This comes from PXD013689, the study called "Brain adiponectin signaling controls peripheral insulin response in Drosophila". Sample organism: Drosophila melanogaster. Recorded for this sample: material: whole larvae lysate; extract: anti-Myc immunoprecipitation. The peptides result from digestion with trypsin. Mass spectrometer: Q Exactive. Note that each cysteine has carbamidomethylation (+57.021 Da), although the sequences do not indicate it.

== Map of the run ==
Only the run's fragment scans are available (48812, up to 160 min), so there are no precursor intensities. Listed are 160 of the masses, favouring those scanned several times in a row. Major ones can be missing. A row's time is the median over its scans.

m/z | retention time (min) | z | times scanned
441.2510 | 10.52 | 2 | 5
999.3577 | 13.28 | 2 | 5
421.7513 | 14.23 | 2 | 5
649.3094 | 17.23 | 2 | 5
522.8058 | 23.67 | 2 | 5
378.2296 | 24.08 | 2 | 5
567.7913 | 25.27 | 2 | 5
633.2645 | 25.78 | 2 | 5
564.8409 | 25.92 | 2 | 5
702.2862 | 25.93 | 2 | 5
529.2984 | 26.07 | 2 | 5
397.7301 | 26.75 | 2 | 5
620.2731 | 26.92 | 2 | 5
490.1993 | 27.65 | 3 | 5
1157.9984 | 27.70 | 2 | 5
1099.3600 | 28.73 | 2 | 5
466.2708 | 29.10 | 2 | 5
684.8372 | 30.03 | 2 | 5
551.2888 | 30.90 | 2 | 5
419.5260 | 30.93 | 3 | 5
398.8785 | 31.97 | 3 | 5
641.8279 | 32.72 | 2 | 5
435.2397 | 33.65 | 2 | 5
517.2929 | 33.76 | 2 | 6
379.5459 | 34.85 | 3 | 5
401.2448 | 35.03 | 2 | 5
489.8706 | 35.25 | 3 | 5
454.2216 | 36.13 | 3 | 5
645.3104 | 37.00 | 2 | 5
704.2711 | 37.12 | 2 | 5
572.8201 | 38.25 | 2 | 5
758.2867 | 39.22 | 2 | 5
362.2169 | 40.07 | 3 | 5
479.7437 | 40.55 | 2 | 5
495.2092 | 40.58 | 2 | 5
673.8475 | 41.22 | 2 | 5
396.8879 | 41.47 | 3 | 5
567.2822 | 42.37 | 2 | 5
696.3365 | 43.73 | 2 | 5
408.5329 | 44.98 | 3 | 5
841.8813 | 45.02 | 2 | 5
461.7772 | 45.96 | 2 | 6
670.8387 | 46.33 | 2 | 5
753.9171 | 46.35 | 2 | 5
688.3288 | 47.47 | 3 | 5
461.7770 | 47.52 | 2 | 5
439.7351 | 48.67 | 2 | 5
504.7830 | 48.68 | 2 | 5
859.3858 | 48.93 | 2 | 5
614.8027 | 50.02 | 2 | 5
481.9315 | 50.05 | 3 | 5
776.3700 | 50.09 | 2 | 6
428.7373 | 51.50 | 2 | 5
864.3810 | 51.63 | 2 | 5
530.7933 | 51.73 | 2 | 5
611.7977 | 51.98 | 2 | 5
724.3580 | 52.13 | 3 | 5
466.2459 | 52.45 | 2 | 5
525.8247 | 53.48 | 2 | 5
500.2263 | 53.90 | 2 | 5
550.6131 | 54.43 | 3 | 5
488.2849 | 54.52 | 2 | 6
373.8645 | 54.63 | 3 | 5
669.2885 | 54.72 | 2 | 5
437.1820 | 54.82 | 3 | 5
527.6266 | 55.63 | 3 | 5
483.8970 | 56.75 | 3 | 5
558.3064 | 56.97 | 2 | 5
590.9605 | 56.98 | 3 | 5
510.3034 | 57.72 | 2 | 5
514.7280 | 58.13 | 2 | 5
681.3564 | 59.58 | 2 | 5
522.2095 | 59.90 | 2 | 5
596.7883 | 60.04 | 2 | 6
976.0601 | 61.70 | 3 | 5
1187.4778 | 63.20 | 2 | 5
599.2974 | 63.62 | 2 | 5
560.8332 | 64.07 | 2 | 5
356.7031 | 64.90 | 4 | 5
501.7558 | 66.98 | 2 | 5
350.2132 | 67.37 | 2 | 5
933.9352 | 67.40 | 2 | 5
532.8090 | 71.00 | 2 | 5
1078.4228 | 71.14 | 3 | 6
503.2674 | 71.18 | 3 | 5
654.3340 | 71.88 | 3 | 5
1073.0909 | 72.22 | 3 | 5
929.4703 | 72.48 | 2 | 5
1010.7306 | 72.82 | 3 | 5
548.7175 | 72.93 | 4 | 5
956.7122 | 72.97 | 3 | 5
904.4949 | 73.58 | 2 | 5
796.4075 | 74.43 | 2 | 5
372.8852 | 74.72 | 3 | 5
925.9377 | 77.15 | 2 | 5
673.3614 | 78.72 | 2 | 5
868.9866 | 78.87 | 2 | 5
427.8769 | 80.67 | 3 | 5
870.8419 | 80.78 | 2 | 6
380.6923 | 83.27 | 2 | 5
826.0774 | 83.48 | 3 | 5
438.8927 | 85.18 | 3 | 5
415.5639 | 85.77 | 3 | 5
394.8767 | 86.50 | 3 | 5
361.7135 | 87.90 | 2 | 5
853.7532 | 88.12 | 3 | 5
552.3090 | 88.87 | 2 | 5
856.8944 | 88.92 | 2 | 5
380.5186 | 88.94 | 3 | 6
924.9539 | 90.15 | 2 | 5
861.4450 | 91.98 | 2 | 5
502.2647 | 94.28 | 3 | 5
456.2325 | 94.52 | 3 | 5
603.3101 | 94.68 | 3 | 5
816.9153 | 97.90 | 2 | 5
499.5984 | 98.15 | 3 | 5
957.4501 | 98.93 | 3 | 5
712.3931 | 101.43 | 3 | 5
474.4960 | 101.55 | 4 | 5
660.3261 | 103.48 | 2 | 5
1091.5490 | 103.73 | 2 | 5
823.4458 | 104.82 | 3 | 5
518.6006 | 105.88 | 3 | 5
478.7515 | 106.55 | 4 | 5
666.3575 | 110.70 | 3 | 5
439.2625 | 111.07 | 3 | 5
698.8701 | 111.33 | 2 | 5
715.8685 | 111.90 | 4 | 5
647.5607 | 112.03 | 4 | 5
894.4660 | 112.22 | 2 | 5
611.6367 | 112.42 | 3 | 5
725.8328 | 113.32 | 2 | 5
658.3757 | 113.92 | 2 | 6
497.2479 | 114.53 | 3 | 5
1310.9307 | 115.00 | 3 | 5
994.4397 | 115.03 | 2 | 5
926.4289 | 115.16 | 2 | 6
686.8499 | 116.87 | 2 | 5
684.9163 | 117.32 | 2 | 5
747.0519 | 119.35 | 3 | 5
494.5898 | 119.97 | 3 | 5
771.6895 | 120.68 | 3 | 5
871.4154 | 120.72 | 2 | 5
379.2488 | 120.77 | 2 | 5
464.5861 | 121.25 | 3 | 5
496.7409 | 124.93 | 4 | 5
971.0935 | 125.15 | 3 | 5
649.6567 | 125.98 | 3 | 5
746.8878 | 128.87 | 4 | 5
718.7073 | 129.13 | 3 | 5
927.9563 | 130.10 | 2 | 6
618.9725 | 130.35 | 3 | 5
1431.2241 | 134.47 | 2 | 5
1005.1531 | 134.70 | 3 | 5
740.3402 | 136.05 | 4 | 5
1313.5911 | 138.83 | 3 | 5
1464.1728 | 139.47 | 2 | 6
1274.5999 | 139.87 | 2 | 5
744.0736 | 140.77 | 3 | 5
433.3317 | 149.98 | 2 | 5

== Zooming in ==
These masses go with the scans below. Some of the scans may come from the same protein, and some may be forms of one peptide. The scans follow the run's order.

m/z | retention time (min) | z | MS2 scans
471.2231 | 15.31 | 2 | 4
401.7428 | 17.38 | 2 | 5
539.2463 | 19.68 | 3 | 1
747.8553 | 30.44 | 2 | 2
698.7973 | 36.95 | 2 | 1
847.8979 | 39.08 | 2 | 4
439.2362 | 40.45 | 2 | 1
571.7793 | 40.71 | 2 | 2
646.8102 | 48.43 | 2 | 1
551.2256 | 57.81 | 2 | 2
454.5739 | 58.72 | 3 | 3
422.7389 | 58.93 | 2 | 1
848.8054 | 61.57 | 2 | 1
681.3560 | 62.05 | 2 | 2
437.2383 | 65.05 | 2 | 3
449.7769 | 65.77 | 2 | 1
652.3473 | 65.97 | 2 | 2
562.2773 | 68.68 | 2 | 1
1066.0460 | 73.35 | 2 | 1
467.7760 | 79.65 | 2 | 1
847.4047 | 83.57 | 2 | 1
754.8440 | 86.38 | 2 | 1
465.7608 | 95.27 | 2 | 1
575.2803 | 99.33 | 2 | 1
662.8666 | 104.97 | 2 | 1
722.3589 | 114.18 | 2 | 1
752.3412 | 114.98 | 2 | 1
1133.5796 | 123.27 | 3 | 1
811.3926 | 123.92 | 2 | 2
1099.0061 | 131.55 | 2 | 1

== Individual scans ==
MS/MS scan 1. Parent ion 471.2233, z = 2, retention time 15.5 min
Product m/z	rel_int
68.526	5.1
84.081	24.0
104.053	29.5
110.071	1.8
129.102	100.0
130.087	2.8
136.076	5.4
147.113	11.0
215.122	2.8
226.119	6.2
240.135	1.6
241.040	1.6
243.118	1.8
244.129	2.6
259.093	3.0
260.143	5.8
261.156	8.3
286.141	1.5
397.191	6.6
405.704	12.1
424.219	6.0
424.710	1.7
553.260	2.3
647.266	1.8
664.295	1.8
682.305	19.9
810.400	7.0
Assigned peaks: 147.11 = y1 +K; 261.16 = y2 +N; 424.22 = y3 +Y; 553.26 = y4 +E; 682.31 = y5 +E; 810.40 = y6 +K; 405.70 = y6²⁺; 260.14 = b2 +MK; 129.10 = y1-H2O; 130.09 = y1-NH3; 244.13 = y2-NH3; 664.30 = y5-H2O; 397.19 = y6-NH3²⁺; 243.12 = b2-NH3; 259.09 = internal-EE; 84.08 = imm K-NH3; 104.05 = imm M; 136.08 = imm Y
Candidate: MKEEYNK [0.99]
Source protein: High mobility group protein Z (HmgZ, Q06943)

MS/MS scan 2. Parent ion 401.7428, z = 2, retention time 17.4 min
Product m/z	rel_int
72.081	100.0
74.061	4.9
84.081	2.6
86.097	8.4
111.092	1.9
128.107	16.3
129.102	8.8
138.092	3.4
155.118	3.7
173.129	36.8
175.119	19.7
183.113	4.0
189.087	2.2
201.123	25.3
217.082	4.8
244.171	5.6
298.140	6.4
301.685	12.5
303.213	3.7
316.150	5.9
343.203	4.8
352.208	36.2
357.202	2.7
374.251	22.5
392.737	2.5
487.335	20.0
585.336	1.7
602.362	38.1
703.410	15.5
Assigned peaks: 175.12 = y1 +R; 303.21 = y2 +K; 374.25 = y3 +A; 487.34 = y4 +I; 244.17 = y4²⁺; 602.36 = y5 +D; 301.69 = y5²⁺; 703.41 = y6 +T; 352.21 = y6²⁺; 201.12 = b2 +VT; 316.15 = b3 +D; 585.34 = y5-NH3; 343.20 = y6-H2O²⁺; 183.11 = b2-H2O; 298.14 = b3-H2O; 173.13 = a2; 392.74 = precursor-H2O²⁺; 189.09 = internal-TD-CO; 217.08 = internal-TD; 72.08 = imm V; 74.06 = imm T; 84.08 = imm K-NH3; 86.10 = imm L/I
Candidate: VTDIAKR [0.99]
Source protein: High mobility group protein Z (HmgZ, Q06943)

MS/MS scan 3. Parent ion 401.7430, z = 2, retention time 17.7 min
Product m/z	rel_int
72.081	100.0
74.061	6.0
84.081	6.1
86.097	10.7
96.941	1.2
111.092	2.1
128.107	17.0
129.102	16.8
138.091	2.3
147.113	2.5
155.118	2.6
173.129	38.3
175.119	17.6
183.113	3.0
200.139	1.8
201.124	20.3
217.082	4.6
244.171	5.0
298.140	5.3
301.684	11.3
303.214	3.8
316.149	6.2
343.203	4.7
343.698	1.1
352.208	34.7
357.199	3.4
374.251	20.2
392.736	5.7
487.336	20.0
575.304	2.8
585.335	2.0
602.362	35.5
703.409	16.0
The same precursor as scan 2 and at about the same time. Recurring here: scan 2's y2, y3, y4, y4²⁺, y5, y5²⁺, y6 and y6²⁺.
Assigned peaks: 175.12 = y1 +R; 303.21 = y2 +K; 374.25 = y3 +A; 487.34 = y4 +I; 244.17 = y4²⁺; 602.36 = y5 +D; 301.68 = y5²⁺; 703.41 = y6 +T; 352.21 = y6²⁺; 201.12 = b2 +VT; 316.15 = b3 +D; 585.34 = y5-NH3; 343.20 = y6-H2O²⁺; 343.70 = y6-NH3²⁺; 183.11 = b2-H2O; 298.14 = b3-H2O; 173.13 = a2; 392.74 = precursor-H2O²⁺; 200.14 = internal-AK; 217.08 = internal-TD; 72.08 = imm V; 74.06 = imm T; 84.08 = imm K-NH3; 86.10 = imm L/I
Candidate: VTDIAKR [0.99]
Source protein: High mobility group protein Z (HmgZ, Q06943)

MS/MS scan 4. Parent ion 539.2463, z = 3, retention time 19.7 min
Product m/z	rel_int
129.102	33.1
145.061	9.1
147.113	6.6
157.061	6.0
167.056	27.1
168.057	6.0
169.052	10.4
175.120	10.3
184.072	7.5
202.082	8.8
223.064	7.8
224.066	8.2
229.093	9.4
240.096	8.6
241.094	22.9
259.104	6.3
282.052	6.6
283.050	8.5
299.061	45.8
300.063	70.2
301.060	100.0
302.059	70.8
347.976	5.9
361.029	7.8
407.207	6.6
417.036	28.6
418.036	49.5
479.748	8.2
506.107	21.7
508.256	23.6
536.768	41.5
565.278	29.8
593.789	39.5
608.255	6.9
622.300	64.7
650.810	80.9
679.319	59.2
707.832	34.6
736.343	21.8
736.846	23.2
Assigned peaks: 175.12 = y1 +R; 479.75 = y11²⁺; 508.26 = y12²⁺ +G; 536.77 = y13²⁺ +G; 565.28 = y14²⁺ +G; 593.79 = y15²⁺ +G; 622.30 = y16²⁺ +G; 650.81 = y17²⁺ +G; 679.32 = y18²⁺ +G; 707.83 = y19²⁺ +G; 736.34 = y20²⁺ +G; 145.06 = b2 +SG; 202.08 = b3 +G; 259.10 = b4 +G; 184.07 = b3-H2O; 241.09 = b4-H2O; 229.09 = internal-GGGG; 736.85 = y20²⁺+i
Candidate: SGGGGGGGGGGGGGGGLGGRDR [0.99]
Source protein: Serine/arginine-rich splicing factor x16 (x16, Q9V3V0)

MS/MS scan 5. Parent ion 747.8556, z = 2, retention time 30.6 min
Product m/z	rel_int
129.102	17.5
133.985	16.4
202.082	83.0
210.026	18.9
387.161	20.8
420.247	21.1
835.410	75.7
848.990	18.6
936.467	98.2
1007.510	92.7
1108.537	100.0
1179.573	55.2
Assigned peaks: 420.25 = y4; 835.41 = y9; 936.47 = y10 +T; 1007.51 = y11 +A; 1108.54 = y12 +T; 1179.57 = y13 +A; 202.08 = b2 +NS; 387.16 = b4 +NA; 129.10 = y1-H2O
Candidate: NSNATATGDATATATK [0.90]
Source protein: Protein clueless (clu, A1ZAB5)

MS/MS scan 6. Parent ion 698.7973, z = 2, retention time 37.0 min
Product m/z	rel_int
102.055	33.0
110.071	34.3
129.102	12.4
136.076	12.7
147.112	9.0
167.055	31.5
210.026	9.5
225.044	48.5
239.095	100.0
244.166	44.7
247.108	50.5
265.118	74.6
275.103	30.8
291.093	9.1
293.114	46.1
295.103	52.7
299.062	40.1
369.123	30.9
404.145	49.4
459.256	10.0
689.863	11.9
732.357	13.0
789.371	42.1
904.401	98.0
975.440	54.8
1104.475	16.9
Assigned peaks: 147.11 = y1 +K; 244.17 = y2 +P; 459.26 = y5 +SGA; 732.36 = y8 +GTD; 789.37 = y9 +G; 904.40 = y10 +N[+0.9840]; 975.44 = y11 +A; 1104.48 = y12 +E; 293.11 = b2 +EY; 129.10 = y1-H2O; 275.10 = b2-H2O; 404.15 = b3-H2O; 102.06 = a1; 265.12 = a2; 136.08 = imm Y
Candidate: EYEAN[+0.9840]GGTDSGAPK [0.99]
Source protein: High mobility group protein Z (HmgZ, Q06943)

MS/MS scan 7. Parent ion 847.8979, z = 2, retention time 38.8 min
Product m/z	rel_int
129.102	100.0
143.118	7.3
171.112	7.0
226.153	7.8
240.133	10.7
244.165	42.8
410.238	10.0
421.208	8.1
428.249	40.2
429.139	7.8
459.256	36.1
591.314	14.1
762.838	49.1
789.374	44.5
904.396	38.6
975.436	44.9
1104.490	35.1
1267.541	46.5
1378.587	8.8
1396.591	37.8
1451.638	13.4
Against scan 6, the neutral mass is about 298.20 Da heavier. Shared peaks include that scan's y2, y5, y9, y10, y11 and y12. Moved by the same mass: that scan's b2 to 591.31 (b5 here).
Assigned peaks: 244.17 = y2 +PK; 459.26 = y5 +SGA; 789.37 = y9; 904.40 = y10 +N[+0.9840]; 975.44 = y11 +A; 1104.49 = y12 +E; 1267.54 = y13 +Y; 1396.59 = y14 +E; 762.84 = y15²⁺ +K; 171.11 = b2 +AV; 428.25 = b4 +KE; 591.31 = b5 +Y; 1451.64 = b15; 129.10 = y1-H2O; 226.15 = y2-H2O; 1378.59 = y14-H2O; 410.24 = b4-H2O; 143.12 = a2; 421.21 = internal-KEY
Candidate: AVKEYEAN[+0.9840]GGTDSGAPK [0.99]
Source protein: High mobility group protein Z (HmgZ, Q06943)

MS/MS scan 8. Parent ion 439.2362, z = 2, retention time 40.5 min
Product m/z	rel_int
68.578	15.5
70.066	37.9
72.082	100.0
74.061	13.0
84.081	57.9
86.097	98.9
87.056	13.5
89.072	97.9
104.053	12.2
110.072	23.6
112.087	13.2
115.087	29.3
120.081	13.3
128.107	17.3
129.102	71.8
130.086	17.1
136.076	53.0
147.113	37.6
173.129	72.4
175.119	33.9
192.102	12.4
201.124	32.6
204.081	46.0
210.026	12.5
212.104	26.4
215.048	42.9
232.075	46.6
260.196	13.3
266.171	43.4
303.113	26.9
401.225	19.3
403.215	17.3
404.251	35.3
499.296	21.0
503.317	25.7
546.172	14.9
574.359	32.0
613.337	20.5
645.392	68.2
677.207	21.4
Assigned peaks: 147.11 = y1 +K; 260.20 = y2 +L; 404.25 = y4 +GS; 503.32 = y5 +V; 574.36 = y6 +A; 645.39 = y7 +A; 403.22 = y8²⁺ +C; 232.08 = b2 +AC; 303.11 = b3 +A; 129.10 = y1-H2O; 130.09 = y1-NH3; 204.08 = a2; 173.13 = internal-SL-CO; 201.12 = internal-SL; 72.08 = imm V; 84.08 = imm K-NH3; 86.10 = imm L/I
Candidate: ACAAVGSLK isolated at M+1 [0.99]
Source protein: Protein clueless (clu, A1ZAB5)

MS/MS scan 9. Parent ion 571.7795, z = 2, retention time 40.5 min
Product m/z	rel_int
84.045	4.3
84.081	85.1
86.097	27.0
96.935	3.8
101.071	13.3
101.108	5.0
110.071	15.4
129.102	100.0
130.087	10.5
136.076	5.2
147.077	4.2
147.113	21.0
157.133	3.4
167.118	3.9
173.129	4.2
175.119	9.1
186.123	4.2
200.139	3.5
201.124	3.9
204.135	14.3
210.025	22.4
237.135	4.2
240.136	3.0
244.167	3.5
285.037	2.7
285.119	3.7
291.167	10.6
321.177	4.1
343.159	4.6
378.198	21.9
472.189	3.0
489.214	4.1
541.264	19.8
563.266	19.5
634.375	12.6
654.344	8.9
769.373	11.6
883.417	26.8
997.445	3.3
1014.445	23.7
Assigned peaks: 147.11 = y1 +K; 204.14 = y2 +G; 291.17 = y3 +S; 378.20 = y4 +S; 541.26 = y5 +Y; 654.34 = y6 +I; 769.37 = y7 +D; 883.42 = y8 +N; 489.21 = b4; 129.10 = y1-H2O; 130.09 = y1-NH3; 186.12 = y2-H2O; 472.19 = b4-NH3; 101.11 = a1; 563.27 = precursor-NH3²⁺; 343.16 = internal-NDI; 84.08 = imm K-NH3; 86.10 = imm L/I; 136.08 = imm Y
Candidate: KMNDIYSSGK [0.99]
Source protein: Protein clueless (clu, A1ZAB5)

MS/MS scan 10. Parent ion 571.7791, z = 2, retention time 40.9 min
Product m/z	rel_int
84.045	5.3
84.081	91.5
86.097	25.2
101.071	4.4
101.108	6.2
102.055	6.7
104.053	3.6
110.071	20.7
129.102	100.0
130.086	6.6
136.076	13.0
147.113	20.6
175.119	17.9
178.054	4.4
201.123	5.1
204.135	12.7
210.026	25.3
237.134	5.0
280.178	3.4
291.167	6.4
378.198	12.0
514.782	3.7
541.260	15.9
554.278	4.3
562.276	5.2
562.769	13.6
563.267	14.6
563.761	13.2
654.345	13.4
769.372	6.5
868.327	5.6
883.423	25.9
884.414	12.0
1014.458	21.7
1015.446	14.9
The same precursor as scan 9 and at about the same time. The peaks in common include that scan's y1, y2, y3, y4, y5, y6, y7 and y8.
Assigned peaks: 147.11 = y1 +K; 204.14 = y2 +G; 291.17 = y3 +S; 378.20 = y4 +S; 541.26 = y5 +Y; 654.35 = y6 +I; 769.37 = y7 +D; 883.42 = y8 +N; 1014.46 = y9 +M; 129.10 = y1-H2O; 130.09 = y1-NH3; 101.11 = a1; 562.77 = precursor-H2O²⁺; 563.27 = precursor-NH3²⁺; 84.08 = imm K-NH3; 86.10 = imm L/I; 104.05 = imm M; 136.08 = imm Y
Candidate: KMNDIYSSGK [0.99]
Source protein: Protein clueless (clu, A1ZAB5)

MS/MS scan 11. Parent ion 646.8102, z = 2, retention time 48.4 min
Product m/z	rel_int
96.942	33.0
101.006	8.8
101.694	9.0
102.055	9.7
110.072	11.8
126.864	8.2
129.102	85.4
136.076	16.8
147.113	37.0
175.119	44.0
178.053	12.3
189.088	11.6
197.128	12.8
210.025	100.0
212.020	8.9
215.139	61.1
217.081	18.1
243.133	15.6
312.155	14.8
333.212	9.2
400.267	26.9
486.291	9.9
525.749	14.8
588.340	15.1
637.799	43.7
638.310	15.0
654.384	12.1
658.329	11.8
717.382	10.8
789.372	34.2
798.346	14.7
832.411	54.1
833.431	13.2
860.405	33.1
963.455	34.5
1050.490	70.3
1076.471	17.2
Assigned peaks: 175.12 = y1 +R; 400.27 = y3 +PK; 588.34 = y5 +ST; 717.38 = y6 +E; 832.41 = y7 +D; 963.46 = y8 +M; 1050.49 = y9 +S; 525.75 = y9²⁺; 243.13 = b2 +EL; 312.16 = b3-H2O; 102.06 = a1; 215.14 = a2; 637.80 = precursor-H2O²⁺; 189.09 = internal-ST; 217.08 = internal-ES
Candidate: ELSMDESTPKR [0.99]
Source protein: Serine/threonine-protein kinase Tao (Tao, Q0KHQ5)

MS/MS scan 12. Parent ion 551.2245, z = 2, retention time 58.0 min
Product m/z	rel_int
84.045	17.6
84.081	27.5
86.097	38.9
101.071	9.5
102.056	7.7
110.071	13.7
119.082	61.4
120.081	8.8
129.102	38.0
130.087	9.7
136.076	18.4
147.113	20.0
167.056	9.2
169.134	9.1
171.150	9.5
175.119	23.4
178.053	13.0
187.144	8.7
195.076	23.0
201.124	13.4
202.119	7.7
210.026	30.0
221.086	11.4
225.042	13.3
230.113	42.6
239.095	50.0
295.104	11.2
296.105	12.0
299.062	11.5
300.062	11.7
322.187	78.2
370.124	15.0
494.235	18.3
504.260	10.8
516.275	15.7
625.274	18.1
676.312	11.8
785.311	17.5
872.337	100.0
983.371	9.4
Assigned peaks: 175.12 = y1 +R; 322.19 = y2 +F; 494.24 = y4 +GD; 625.27 = y5 +M; 785.31 = y6 +C; 872.34 = y7 +S; 230.11 = b2 +TQ; 983.37 = y8-NH3; 202.12 = a2; 84.05 = imm Q-NH3; 101.07 = imm Q; 120.08 = imm F
Candidate: TQSCMGDFR [0.99]
Source protein: Protein clueless (clu, A1ZAB5)

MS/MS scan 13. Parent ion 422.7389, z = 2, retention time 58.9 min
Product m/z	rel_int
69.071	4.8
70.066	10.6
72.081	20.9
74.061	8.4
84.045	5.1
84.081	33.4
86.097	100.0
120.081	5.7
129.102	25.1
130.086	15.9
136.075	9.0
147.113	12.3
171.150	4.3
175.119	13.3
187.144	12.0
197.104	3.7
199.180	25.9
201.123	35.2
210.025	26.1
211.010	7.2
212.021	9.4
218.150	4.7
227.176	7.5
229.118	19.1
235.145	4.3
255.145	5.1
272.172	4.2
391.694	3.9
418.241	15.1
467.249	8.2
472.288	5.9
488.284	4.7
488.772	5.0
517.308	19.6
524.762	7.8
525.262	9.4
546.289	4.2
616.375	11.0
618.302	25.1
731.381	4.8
Assigned peaks: 175.12 = y1 +R; 272.17 = y2 +P; 618.30 = y5 +SQM; 731.38 = y6 +L; 227.18 = b2 +IL; 255.15 = y2-NH3; 199.18 = a2; 70.07 = imm P; 84.05 = imm Q-NH3; 86.10 = imm L/I
Candidate: ILSQMPR [0.95]
Source protein: Protein clueless (clu, A1ZAB5)

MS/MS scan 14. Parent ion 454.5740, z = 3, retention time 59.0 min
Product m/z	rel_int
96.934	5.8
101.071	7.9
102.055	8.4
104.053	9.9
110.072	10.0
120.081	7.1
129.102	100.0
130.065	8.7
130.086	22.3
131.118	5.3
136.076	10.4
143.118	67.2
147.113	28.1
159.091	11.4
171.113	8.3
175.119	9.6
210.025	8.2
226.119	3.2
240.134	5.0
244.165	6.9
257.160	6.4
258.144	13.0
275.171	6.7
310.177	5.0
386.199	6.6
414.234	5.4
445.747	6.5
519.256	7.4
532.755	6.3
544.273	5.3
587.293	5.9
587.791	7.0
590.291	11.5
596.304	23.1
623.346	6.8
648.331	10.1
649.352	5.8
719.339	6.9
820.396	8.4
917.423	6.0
Assigned peaks: 147.11 = y1 +K; 275.17 = y2 +Q; 590.29 = y4 +WE; 719.34 = y5 +E; 596.30 = y9²⁺; 171.11 = b2 +GL; 414.23 = b4 +KD; 544.27 = b9²⁺; 129.10 = y1-H2O; 130.09 = y1-NH3; 257.16 = y2-H2O; 258.14 = y2-NH3; 386.20 = y3-H2O; 587.29 = y9-H2O²⁺; 587.79 = y9-NH3²⁺; 143.12 = a2; 101.07 = imm Q; 102.06 = imm E; 159.09 = imm W
Candidate: GLKDKTEWEQK [0.99]
Source protein: High mobility group protein Z (HmgZ, Q06943)

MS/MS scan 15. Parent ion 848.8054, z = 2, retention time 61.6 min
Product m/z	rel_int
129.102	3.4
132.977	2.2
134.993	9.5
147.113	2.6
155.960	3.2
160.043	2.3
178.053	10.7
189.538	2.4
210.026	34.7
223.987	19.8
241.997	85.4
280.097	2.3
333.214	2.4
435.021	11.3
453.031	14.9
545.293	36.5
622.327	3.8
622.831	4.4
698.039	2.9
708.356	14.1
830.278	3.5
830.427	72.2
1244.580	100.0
Assigned peaks: none made
Candidate: none found

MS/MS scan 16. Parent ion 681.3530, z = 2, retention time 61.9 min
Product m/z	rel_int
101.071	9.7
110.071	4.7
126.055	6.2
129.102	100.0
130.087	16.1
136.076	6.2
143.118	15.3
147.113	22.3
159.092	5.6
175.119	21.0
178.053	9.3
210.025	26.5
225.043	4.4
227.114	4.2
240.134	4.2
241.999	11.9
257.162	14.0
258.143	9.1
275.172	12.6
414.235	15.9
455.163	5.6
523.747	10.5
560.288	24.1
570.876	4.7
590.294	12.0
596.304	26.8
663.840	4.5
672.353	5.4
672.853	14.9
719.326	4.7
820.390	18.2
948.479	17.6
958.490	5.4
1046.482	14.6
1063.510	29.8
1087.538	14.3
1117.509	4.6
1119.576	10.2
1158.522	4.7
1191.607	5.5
Same neutral mass as scan 14, at another charge, but 3 min later. Recurring here: scan 14's b4, y1, y2, y4, y5 and y9²⁺.
Assigned peaks: 147.11 = y1 +K; 275.17 = y2 +Q; 590.29 = y4 +WE; 719.33 = y5 +E; 820.39 = y6 +T; 948.48 = y7 +K; 1063.51 = y8 +D; 1191.61 = y9 +K; 596.30 = y9²⁺; 414.24 = b4; 958.49 = b8; 1087.54 = b9 +E; 129.10 = y1-H2O; 130.09 = y1-NH3; 257.16 = y2-H2O; 258.14 = y2-NH3; 1046.48 = y8-NH3; 523.75 = y8-NH3²⁺; 143.12 = a2; 672.35 = precursor-H2O²⁺; 672.85 = precursor-NH3²⁺; 101.07 = imm Q; 159.09 = imm W
Candidate: GLKDKTEWEQK [0.90]
Source protein: High mobility group protein Z (HmgZ, Q06943)

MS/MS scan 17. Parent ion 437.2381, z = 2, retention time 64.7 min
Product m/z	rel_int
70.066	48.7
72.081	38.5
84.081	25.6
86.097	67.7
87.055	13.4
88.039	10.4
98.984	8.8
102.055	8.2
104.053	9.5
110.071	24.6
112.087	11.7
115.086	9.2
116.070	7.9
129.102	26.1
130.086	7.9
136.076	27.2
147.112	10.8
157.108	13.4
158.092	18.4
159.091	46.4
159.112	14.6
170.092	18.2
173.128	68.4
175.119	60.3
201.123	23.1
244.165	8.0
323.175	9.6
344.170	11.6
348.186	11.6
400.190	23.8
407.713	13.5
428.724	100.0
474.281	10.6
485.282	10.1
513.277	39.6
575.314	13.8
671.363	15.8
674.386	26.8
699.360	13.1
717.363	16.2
Assigned peaks: 175.12 = y1 +R; 474.28 = y3 +LW; 717.36 = y6 +GGE; 400.19 = b4; 513.28 = b5 +L; 699.36 = b6 +W; 157.11 = y1-H2O; 158.09 = y1-NH3; 344.17 = y2-NH3; 485.28 = a5; 671.36 = a6; 428.72 = precursor-NH3²⁺; 86.10 = imm L/I; 102.06 = imm E; 112.09 = imm R-NH3; 159.09 = imm W
Candidate: RGGELWR [0.98]
Source protein: High mobility group protein Z (HmgZ, Q06943) (or a close relative)

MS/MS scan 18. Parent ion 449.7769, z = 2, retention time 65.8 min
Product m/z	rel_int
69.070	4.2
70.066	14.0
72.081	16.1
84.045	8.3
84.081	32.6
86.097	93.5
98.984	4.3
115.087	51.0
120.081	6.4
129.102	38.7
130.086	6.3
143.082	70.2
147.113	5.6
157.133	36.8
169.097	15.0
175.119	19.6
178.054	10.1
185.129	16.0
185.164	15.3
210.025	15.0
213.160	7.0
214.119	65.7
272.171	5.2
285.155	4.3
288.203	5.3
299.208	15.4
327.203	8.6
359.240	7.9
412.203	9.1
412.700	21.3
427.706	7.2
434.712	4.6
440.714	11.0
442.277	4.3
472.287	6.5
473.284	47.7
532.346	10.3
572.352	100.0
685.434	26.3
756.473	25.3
Assigned peaks: 175.12 = y1 +R; 288.20 = y2 +I; 359.24 = y3 +A; 473.28 = y4 +N; 572.35 = y5 +V; 685.43 = y6 +I; 756.47 = y7 +A; 143.08 = b2 +AA; 214.12 = b3 +A; 327.20 = b4 +I; 115.09 = a2; 299.21 = a4; 157.13 = internal-AI-CO; 185.13 = internal-AI; 185.16 = internal-IV-CO; 213.16 = internal-IV; 285.16 = internal-VNA; 72.08 = imm V; 86.10 = imm L/I
Candidate: AAAIVNAIR [0.99]
Source protein: Protein clueless (clu, A1ZAB5)

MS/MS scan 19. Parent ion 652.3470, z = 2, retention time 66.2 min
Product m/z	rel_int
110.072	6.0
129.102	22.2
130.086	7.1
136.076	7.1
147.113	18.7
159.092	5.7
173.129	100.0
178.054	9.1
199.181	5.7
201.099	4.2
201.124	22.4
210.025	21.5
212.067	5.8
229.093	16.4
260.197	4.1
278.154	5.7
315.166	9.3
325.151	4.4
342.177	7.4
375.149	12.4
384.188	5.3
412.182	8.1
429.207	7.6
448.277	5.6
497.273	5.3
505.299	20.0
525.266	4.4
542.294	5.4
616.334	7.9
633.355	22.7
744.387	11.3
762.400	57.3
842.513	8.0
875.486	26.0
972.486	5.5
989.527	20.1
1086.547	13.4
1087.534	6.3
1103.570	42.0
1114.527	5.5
Assigned peaks: 147.11 = y1 +K; 260.20 = y2 +I; 448.28 = y4 +ST; 505.30 = y5 +G; 633.36 = y6 +Q; 762.40 = y7 +E; 875.49 = y8 +L; 989.53 = y9 +N; 1103.57 = y10 +N; 201.12 = b2 +SI; 315.17 = b3 +N; 429.21 = b4 +N; 542.29 = b5 +L; 129.10 = y1-H2O; 130.09 = y1-NH3; 616.33 = y6-NH3; 744.39 = y7-H2O; 1086.55 = y10-NH3; 412.18 = b4-NH3; 525.27 = b5-NH3; 173.13 = a2; 201.10 = internal-NN-CO; 229.09 = internal-NN; 342.18 = internal-INN
Candidate: SINNLEQGSTIK [0.99]
Source protein: Protein clueless (clu, A1ZAB5)

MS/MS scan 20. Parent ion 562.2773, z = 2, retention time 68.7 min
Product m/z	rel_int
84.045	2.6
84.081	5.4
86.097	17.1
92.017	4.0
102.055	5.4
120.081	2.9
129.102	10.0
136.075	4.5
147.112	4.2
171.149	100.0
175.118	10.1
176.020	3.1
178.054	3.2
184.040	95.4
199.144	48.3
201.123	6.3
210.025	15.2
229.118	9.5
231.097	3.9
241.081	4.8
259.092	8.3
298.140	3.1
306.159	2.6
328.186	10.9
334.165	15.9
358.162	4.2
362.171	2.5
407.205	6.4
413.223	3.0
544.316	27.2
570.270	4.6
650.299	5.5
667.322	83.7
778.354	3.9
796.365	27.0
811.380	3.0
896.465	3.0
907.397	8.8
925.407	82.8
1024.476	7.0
Assigned peaks: 175.12 = y1 +R; 306.16 = y2 +M; 407.21 = y3 +T; 570.27 = y4 +Y; 667.32 = y5 +P; 334.17 = y5²⁺; 796.37 = y6 +E; 925.41 = y7 +E; 1024.48 = y8 +V; 199.14 = b2 +VV; 328.19 = b3 +E; 650.30 = y5-NH3; 778.35 = y6-H2O; 907.40 = y7-H2O; 171.15 = a2; 201.12 = internal-VE-CO; 229.12 = internal-VE; 231.10 = internal-EE-CO; 241.08 = internal-EE-H2O; 259.09 = internal-EE; 358.16 = internal-VEE; 362.17 = internal-PYT; 84.05 = imm E-H2O; 102.06 = imm E; 136.08 = imm Y
Candidate: VVEEPYTMR [0.99]
Source protein: Protein clueless (clu, A1ZAB5)

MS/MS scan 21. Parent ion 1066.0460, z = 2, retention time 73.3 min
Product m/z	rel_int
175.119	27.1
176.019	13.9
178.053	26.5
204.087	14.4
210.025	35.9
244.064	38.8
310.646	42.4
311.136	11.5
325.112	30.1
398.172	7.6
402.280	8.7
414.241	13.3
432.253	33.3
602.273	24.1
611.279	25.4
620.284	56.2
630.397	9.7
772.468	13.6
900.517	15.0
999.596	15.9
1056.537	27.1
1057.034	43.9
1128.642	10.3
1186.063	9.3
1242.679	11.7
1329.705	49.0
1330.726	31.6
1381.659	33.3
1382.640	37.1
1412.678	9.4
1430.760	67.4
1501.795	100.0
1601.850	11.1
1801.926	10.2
Assigned peaks: 175.12 = y1 +R; 402.28 = y3 +VK; 630.40 = y5 +EV; 772.47 = y7 +AA; 900.52 = y8 +Q; 999.60 = y9 +V; 1128.64 = y10 +E; 1242.68 = y11 +N; 1329.71 = y12 +S; 1430.76 = y13 +T; 1501.80 = y14 +A; 1801.93 = y17 +SNV; 311.14 = b3-H2O; 398.17 = b4-H2O; 611.28 = b6-H2O; 1056.54 = precursor-H2O²⁺; 1057.03 = precursor-NH3²⁺
Candidate: EAQSNVATSNEVQAAEVVKR isolated at M+1 [0.99]
Source protein: Protein clueless (clu, A1ZAB5)

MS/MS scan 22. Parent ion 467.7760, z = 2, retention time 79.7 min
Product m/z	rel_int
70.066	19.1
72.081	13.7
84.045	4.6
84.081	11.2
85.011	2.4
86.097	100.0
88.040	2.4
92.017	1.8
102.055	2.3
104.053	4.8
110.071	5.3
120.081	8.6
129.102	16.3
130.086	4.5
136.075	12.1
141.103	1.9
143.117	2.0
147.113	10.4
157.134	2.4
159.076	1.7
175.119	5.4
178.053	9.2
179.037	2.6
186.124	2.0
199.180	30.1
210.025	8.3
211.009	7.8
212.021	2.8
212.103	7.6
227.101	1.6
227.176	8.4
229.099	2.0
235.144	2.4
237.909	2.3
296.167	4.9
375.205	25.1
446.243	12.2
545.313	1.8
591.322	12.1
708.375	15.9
Assigned peaks: 147.11 = y1 +K; 375.21 = y3 +PM; 446.24 = y4 +A; 545.31 = y5 +V; 708.38 = y6 +Y; 227.18 = b2 +II; 129.10 = y1-H2O; 130.09 = y1-NH3; 199.18 = a2; 229.10 = internal-PM; 70.07 = imm P; 72.08 = imm V; 84.08 = imm K-NH3; 86.10 = imm L/I; 104.05 = imm M; 136.08 = imm Y
Candidate: IIYVAPMK [0.99]
Source protein: U5 small nuclear ribonucleoprotein 200 kDa helicase (Brr2, Q9VUV9)

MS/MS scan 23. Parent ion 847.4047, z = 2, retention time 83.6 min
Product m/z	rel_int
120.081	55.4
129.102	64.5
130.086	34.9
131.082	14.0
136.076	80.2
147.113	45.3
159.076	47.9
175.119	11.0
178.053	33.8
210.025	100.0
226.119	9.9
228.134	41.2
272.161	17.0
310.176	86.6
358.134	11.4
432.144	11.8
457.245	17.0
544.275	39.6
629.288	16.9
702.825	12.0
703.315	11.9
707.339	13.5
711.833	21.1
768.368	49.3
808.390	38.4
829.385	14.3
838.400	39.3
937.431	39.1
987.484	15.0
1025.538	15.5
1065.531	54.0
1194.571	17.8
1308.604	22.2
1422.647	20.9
Assigned peaks: 147.11 = y1 +K; 310.18 = y2 +Y; 457.25 = y3 +F; 544.28 = y4 +S; 707.34 = y5 +Y; 808.39 = y6 +T; 937.43 = y7 +E; 1065.53 = y8 +K; 1194.57 = y9 +E; 1308.60 = y10 +N; 1422.65 = y11 +N; 711.83 = y11²⁺; 768.37 = y12²⁺ +L; 159.08 = b2 +SA; 272.16 = b3 +L; 629.29 = b6 +NNE; 987.48 = b9 +KET; 129.10 = y1-H2O; 130.09 = y1-NH3; 702.83 = y11-H2O²⁺; 703.32 = y11-NH3²⁺; 131.08 = a2; 838.40 = precursor-H2O²⁺; 228.13 = internal-LN; 358.13 = internal-NNE; 120.08 = imm F; 136.08 = imm Y
Candidate: SALNNEKETYSFYK [0.99]
Source protein: Protein clueless (clu, A1ZAB5)

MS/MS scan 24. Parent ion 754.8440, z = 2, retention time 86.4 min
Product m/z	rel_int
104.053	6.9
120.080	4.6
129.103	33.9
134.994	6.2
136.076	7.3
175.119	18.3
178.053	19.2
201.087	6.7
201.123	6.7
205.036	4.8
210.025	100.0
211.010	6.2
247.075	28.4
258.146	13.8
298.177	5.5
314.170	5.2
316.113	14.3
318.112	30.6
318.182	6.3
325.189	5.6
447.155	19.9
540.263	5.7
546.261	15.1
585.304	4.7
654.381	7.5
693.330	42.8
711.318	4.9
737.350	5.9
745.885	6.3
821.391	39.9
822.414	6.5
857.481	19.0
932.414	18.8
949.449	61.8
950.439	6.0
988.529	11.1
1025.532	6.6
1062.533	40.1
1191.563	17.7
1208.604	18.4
Assigned peaks: 175.12 = y1 +R; 546.26 = y4 +NQE; 693.33 = y5 +F; 821.39 = y6 +Q; 949.45 = y7 +Q; 1062.53 = y8 +L; 247.08 = b2 +MD; 318.11 = b3 +A; 447.16 = b4 +E; 932.41 = y7-NH3; 201.09 = internal-AE; 314.17 = internal-AEL; 316.11 = internal-DAE; 104.05 = imm M; 120.08 = imm F
Candidate: MDAELQQFNQER [0.99]
Source protein: Serine/threonine-protein kinase Tao (Tao, Q0KHQ5)

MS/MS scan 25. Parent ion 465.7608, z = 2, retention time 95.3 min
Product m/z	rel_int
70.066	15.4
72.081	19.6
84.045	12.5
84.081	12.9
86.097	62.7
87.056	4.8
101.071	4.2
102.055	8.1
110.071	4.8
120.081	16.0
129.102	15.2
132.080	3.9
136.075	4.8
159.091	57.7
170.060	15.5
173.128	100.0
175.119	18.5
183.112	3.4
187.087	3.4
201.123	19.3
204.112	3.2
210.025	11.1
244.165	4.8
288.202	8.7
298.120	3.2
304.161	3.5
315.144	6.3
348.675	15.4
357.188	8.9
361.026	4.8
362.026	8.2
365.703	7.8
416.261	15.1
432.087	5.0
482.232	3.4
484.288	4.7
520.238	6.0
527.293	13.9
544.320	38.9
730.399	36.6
Assigned peaks: 175.12 = y1 +R; 288.20 = y2 +I; 416.26 = y3 +Q; 544.32 = y4 +Q; 730.40 = y5 +W; 365.70 = y5²⁺; 201.12 = b2 +SL; 527.29 = y4-NH3; 357.19 = y5-NH3²⁺; 183.11 = b2-H2O; 173.13 = a2; 315.14 = internal-WQ; 84.05 = imm Q-NH3; 86.10 = imm L/I; 101.07 = imm Q; 159.09 = imm W
Candidate: SLWQQIR [0.99]
Source protein: Protein clueless (clu, A1ZAB5)

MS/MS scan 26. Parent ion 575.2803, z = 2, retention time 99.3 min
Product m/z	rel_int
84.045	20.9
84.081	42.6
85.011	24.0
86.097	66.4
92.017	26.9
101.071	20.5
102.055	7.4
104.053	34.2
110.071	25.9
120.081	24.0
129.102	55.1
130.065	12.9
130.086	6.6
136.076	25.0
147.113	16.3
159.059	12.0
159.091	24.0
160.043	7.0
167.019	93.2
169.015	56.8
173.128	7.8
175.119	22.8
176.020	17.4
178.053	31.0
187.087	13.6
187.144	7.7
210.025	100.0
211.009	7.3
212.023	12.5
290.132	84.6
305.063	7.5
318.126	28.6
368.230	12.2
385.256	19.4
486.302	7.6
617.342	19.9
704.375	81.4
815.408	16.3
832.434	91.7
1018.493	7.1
Assigned peaks: 175.12 = y1 +R; 385.26 = y3 +PL; 486.30 = y4 +T; 617.34 = y5 +M; 704.38 = y6 +S; 832.43 = y7 +Q; 318.13 = b2 +MW; 368.23 = y3-NH3; 815.41 = y7-NH3; 290.13 = a2; 84.05 = imm Q-NH3; 86.10 = imm L/I; 101.07 = imm Q; 104.05 = imm M; 159.09 = imm W
Candidate: MWQSMTPLR [0.99]
Source protein: U5 small nuclear ribonucleoprotein 200 kDa helicase (Brr2, Q9VUV9)

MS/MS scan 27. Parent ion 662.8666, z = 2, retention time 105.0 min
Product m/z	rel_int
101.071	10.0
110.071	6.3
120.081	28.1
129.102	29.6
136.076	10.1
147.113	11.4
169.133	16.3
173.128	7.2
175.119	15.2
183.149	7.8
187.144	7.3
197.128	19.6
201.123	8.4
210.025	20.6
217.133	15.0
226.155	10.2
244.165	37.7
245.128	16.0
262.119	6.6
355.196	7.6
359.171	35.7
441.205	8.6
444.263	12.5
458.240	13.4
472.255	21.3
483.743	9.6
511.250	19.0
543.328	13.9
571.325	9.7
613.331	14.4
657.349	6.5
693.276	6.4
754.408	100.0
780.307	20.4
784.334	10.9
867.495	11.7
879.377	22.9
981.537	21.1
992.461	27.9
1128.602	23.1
Assigned peaks: 147.11 = y1 +K; 244.17 = y2 +P; 754.41 = y7; 867.50 = y8 +L; 981.54 = y9 +N; 1128.60 = y10 +F; 613.33 = y11²⁺ +P; 197.13 = b2 +VP; 458.24 = b4 +FN; 571.33 = b5 +L; 129.10 = y1-H2O; 226.16 = y2-H2O; 355.20 = y3-NH3; 169.13 = a2; 543.33 = a5; 217.13 = internal-PF-CO; 245.13 = internal-PF; 262.12 = internal-FN; 359.17 = internal-PFN; 472.26 = internal-PFNL; 511.25 = internal-PGEVQ; 101.07 = imm Q; 120.08 = imm F
Candidate: VPFNLPGEVQPK [0.99]
Source protein: DUF4794 domain-containing protein (Dmel\CG14564, Q9VNY3)

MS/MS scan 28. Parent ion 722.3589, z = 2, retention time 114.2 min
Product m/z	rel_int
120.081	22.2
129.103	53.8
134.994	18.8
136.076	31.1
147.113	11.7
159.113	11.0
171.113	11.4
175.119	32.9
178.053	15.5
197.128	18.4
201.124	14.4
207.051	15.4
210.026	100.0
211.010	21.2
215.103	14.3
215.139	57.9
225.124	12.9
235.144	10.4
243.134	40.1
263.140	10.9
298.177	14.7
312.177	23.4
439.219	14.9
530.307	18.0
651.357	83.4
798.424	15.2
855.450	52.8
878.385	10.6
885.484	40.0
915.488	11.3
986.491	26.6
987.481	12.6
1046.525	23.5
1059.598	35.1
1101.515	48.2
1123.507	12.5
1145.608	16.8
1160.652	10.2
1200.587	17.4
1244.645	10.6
Assigned peaks: 175.12 = y1 +R; 312.18 = y2 +H; 651.36 = y5 +PIE; 798.42 = y6 +F; 855.45 = y7 +G; 986.49 = y8 +M; 1101.52 = y9 +D; 1200.59 = y10 +V; 243.13 = b2 +EL; 225.12 = b2-H2O; 439.22 = b4-H2O; 215.14 = a2; 215.10 = internal-VD; 120.08 = imm F
Candidate: ELVDMGFPIEHR isolated at M+1 [0.99]
Source protein: Protein clueless (clu, A1ZAB5)

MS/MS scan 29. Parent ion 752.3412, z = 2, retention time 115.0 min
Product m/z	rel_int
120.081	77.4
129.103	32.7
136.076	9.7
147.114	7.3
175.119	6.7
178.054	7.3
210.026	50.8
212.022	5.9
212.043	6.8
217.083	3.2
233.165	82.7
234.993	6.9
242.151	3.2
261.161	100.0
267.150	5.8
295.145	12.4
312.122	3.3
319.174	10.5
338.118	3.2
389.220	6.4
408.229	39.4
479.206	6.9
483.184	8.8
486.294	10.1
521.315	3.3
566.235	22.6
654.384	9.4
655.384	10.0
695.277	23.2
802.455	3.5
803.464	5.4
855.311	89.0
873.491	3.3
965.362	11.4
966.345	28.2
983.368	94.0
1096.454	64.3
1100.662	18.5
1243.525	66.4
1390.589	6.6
Assigned peaks: 175.12 = y1 +R; 319.17 = y3 +GS; 479.21 = y4 +C; 566.24 = y5 +S; 695.28 = y6 +E; 855.31 = y7 +C; 983.37 = y8 +Q; 1096.45 = y9 +L; 1243.53 = y10 +F; 1390.59 = y11 +F; 261.16 = b2 +LF; 408.23 = b3 +F; 521.32 = b4 +L; 965.36 = y8-H2O; 966.35 = y8-NH3; 483.18 = y8-H2O²⁺; 233.17 = a2; 217.08 = internal-ES; 242.15 = internal-LQ; 267.15 = internal-FF-CO; 295.15 = internal-FF; 389.22 = internal-FLQ; 120.08 = imm F
Candidate: LFFLQCESCGSR [0.99]
Source protein: Eukaryotic translation initiation factor 2 subunit 2 (eIF2beta, P41375)

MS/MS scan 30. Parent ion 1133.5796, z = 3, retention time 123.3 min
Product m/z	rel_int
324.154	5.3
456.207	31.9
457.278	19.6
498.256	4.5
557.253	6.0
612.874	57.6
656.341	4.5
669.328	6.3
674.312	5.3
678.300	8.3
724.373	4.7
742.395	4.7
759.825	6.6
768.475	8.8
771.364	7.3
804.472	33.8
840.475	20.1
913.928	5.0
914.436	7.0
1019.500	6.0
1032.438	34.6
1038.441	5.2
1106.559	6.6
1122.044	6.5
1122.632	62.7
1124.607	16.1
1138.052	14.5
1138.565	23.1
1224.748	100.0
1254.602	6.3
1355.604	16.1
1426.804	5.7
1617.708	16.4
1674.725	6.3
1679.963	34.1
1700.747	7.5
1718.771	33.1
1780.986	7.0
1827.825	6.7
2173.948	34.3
Assigned peaks: 457.28 = y4; 804.47 = y7 +PLH; 1224.75 = y11; 612.87 = y11²⁺; 1426.80 = y13 +SD; 1679.96 = y16 +PGV; 840.48 = y16²⁺; 1780.99 = y17 +T; 656.34 = b6; 771.36 = b7 +D; 1032.44 = b9 +CT; 1355.60 = b12 +PPE; 678.30 = b12²⁺; 759.83 = b13²⁺ +Y; 1617.71 = b14 +V; 1718.77 = b15 +T; 2173.95 = b20; 1700.75 = b15-H2O; 324.15 = internal-PPE; 456.21 = internal-PGVSD
Candidate: TRPDSVDCTPPEYVTPGVSDPPILPLHPNVK isolated at M+1 [0.90]
Source protein: Protein clueless (clu, A1ZAB5)

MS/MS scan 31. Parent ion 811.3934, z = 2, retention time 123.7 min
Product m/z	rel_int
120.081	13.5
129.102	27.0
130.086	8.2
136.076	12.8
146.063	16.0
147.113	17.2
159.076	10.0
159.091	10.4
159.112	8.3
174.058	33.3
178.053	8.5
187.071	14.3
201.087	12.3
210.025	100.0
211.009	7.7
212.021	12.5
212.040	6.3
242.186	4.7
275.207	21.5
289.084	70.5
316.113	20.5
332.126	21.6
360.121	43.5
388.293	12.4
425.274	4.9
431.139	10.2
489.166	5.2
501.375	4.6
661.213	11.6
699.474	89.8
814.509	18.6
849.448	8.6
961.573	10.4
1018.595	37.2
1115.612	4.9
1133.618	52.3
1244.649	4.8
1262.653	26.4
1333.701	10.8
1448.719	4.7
Assigned peaks: 147.11 = y1 +K; 275.21 = y2 +K; 388.29 = y3 +L; 501.38 = y4 +L; 699.47 = y6 +PT; 814.51 = y7 +D; 961.57 = y8 +F; 1018.60 = y9 +G; 1133.62 = y10 +D; 1262.65 = y11 +E; 1333.70 = y12 +A; 1448.72 = y13 +D; 174.06 = b1 +[+42.0106]-M; 289.08 = b2 +D; 360.12 = b3 +A; 489.17 = b4 +E; 661.21 = b6 +DG; 129.10 = y1-H2O; 130.09 = y1-NH3; 1115.61 = y10-H2O; 1244.65 = y11-H2O; 146.06 = a1; 332.13 = a3; 159.08 = internal-DA-CO; 187.07 = internal-DA; 201.09 = internal-AE; 242.19 = internal-LK; 316.11 = internal-DAE; 425.27 = internal-PTLL; 431.14 = internal-DAED; 120.08 = imm F
Candidate: [+42.0106]-MDAEDGFDPTLLKK [0.99]
Source protein: Eukaryotic translation initiation factor 2 subunit 2 (eIF2beta, P41375)

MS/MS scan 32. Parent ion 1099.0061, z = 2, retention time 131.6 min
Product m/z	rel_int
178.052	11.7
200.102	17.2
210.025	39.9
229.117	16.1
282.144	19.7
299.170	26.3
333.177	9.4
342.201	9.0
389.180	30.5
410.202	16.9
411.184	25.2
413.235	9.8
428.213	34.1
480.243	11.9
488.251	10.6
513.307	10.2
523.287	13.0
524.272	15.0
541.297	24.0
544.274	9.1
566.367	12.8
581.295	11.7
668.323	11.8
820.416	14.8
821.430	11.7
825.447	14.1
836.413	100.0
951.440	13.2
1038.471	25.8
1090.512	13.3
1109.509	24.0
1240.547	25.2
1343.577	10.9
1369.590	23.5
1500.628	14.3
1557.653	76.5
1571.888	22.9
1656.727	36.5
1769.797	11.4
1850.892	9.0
Assigned peaks: 333.18 = y3 +ADK; 480.24 = y4 +F; 581.30 = y5 +T; 668.32 = y6 +S; 836.41 = y8 +PA; 951.44 = y9 +D; 1038.47 = y10 +S; 1109.51 = y11 +A; 1240.55 = y12 +M; 1369.59 = y13 +E; 1500.63 = y14 +M; 1557.65 = y15 +G; 1656.73 = y16 +V; 1769.80 = y17 +I; 200.10 = b2 +QA; 299.17 = b3 +V; 428.21 = b4 +E; 541.30 = b5 +I; 282.14 = b3-NH3; 410.20 = b4-H2O; 411.18 = b4-NH3; 523.29 = b5-H2O; 524.27 = b5-NH3; 229.12 = internal-VE; 342.20 = internal-VEI; 413.24 = internal-AVEI
Candidate: QAVEIVGMEMASDPASTFADK [0.99]
Source protein: Sterol carrier protein 2 (ScpX, Q9VJ43)

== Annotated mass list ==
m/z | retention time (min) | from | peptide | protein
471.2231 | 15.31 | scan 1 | MKEEYNK | HmgZ
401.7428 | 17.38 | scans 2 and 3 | VTDIAKR | HmgZ
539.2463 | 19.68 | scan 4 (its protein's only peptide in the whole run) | SGGGGGGGGGGGGGGGLGGRDR | x16 (rests on one peptide)
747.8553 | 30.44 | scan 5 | NSNATATGDATATATK | clu
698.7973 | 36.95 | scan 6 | EYEAN[+0.9840]GGTDSGAPK | HmgZ
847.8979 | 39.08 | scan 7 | AVKEYEAN[+0.9840]GGTDSGAPK | HmgZ
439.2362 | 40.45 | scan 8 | ACAAVGSLK isolated at M+1 | clu
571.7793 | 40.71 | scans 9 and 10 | KMNDIYSSGK | clu
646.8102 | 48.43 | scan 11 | ELSMDESTPKR | Tao
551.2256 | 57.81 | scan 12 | TQSCMGDFR | clu
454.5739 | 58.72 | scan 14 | GLKDKTEWEQK | HmgZ
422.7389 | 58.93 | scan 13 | ILSQMPR | clu
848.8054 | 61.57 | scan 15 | not assigned | -
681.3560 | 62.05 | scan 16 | GLKDKTEWEQK | HmgZ
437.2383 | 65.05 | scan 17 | RGGELWR | HmgZ (or a close relative)
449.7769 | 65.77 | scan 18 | AAAIVNAIR | clu
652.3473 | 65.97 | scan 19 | SINNLEQGSTIK | clu
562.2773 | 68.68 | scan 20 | VVEEPYTMR | clu
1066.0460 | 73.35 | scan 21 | EAQSNVATSNEVQAAEVVKR isolated at M+1 | clu
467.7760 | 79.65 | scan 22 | IIYVAPMK | Brr2
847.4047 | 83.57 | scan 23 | SALNNEKETYSFYK | clu
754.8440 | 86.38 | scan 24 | MDAELQQFNQER | Tao
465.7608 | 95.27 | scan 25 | SLWQQIR | clu
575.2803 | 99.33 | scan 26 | MWQSMTPLR | Brr2
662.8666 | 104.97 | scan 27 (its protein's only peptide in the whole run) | VPFNLPGEVQPK | DUF4794 domain-containing protein (Q9VNY3) (rests on one peptide)
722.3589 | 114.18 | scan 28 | ELVDMGFPIEHR isolated at M+1 | clu
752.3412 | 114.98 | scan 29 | LFFLQCESCGSR | eIF2beta
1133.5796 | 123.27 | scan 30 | TRPDSVDCTPPEYVTPGVSDPPILPLHPNVK isolated at M+1 | clu
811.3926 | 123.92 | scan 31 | [+42.0106]-MDAEDGFDPTLLKK | eIF2beta
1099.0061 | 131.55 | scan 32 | QAVEIVGMEMASDPASTFADK | ScpX

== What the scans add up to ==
- Scans 1, 2, 3, 6, 7, 14, 16 and 17: 6 peptides of High mobility group protein Z (HmgZ, Q06943). These scans cover residues 33-56 and 60-83 of its 111 residues. 1 of the peptides could also come from a close relative.
- Scans 5, 8, 9, 10, 12, 13, 18, 19, 20, 21, 23, 25, 28 and 30: 13 peptides of Protein clueless (clu, A1ZAB5). These scans cover residues 9-24, 199-219, 266-296, 676-687, 775-812, 899-905, 1018-1024, 1280-1302 and 1332-1341 of its 1448 residues.
- Scans 11 and 24: 2 peptides of Serine/threonine-protein kinase Tao (Tao, Q0KHQ5). These scans cover residues 680-690 and 960-971 of its 1039 residues.
- Scans 22 and 26: 2 peptides of U5 small nuclear ribonucleoprotein 200 kDa helicase (Brr2, Q9VUV9). These scans cover residues 538-545 and 1122-1130 of its 2142 residues.
- Scans 29 and 31: 2 peptides of Eukaryotic translation initiation factor 2 subunit 2 (eIF2beta, P41375). These scans cover residues 1-14 and 276-287 of its 312 residues.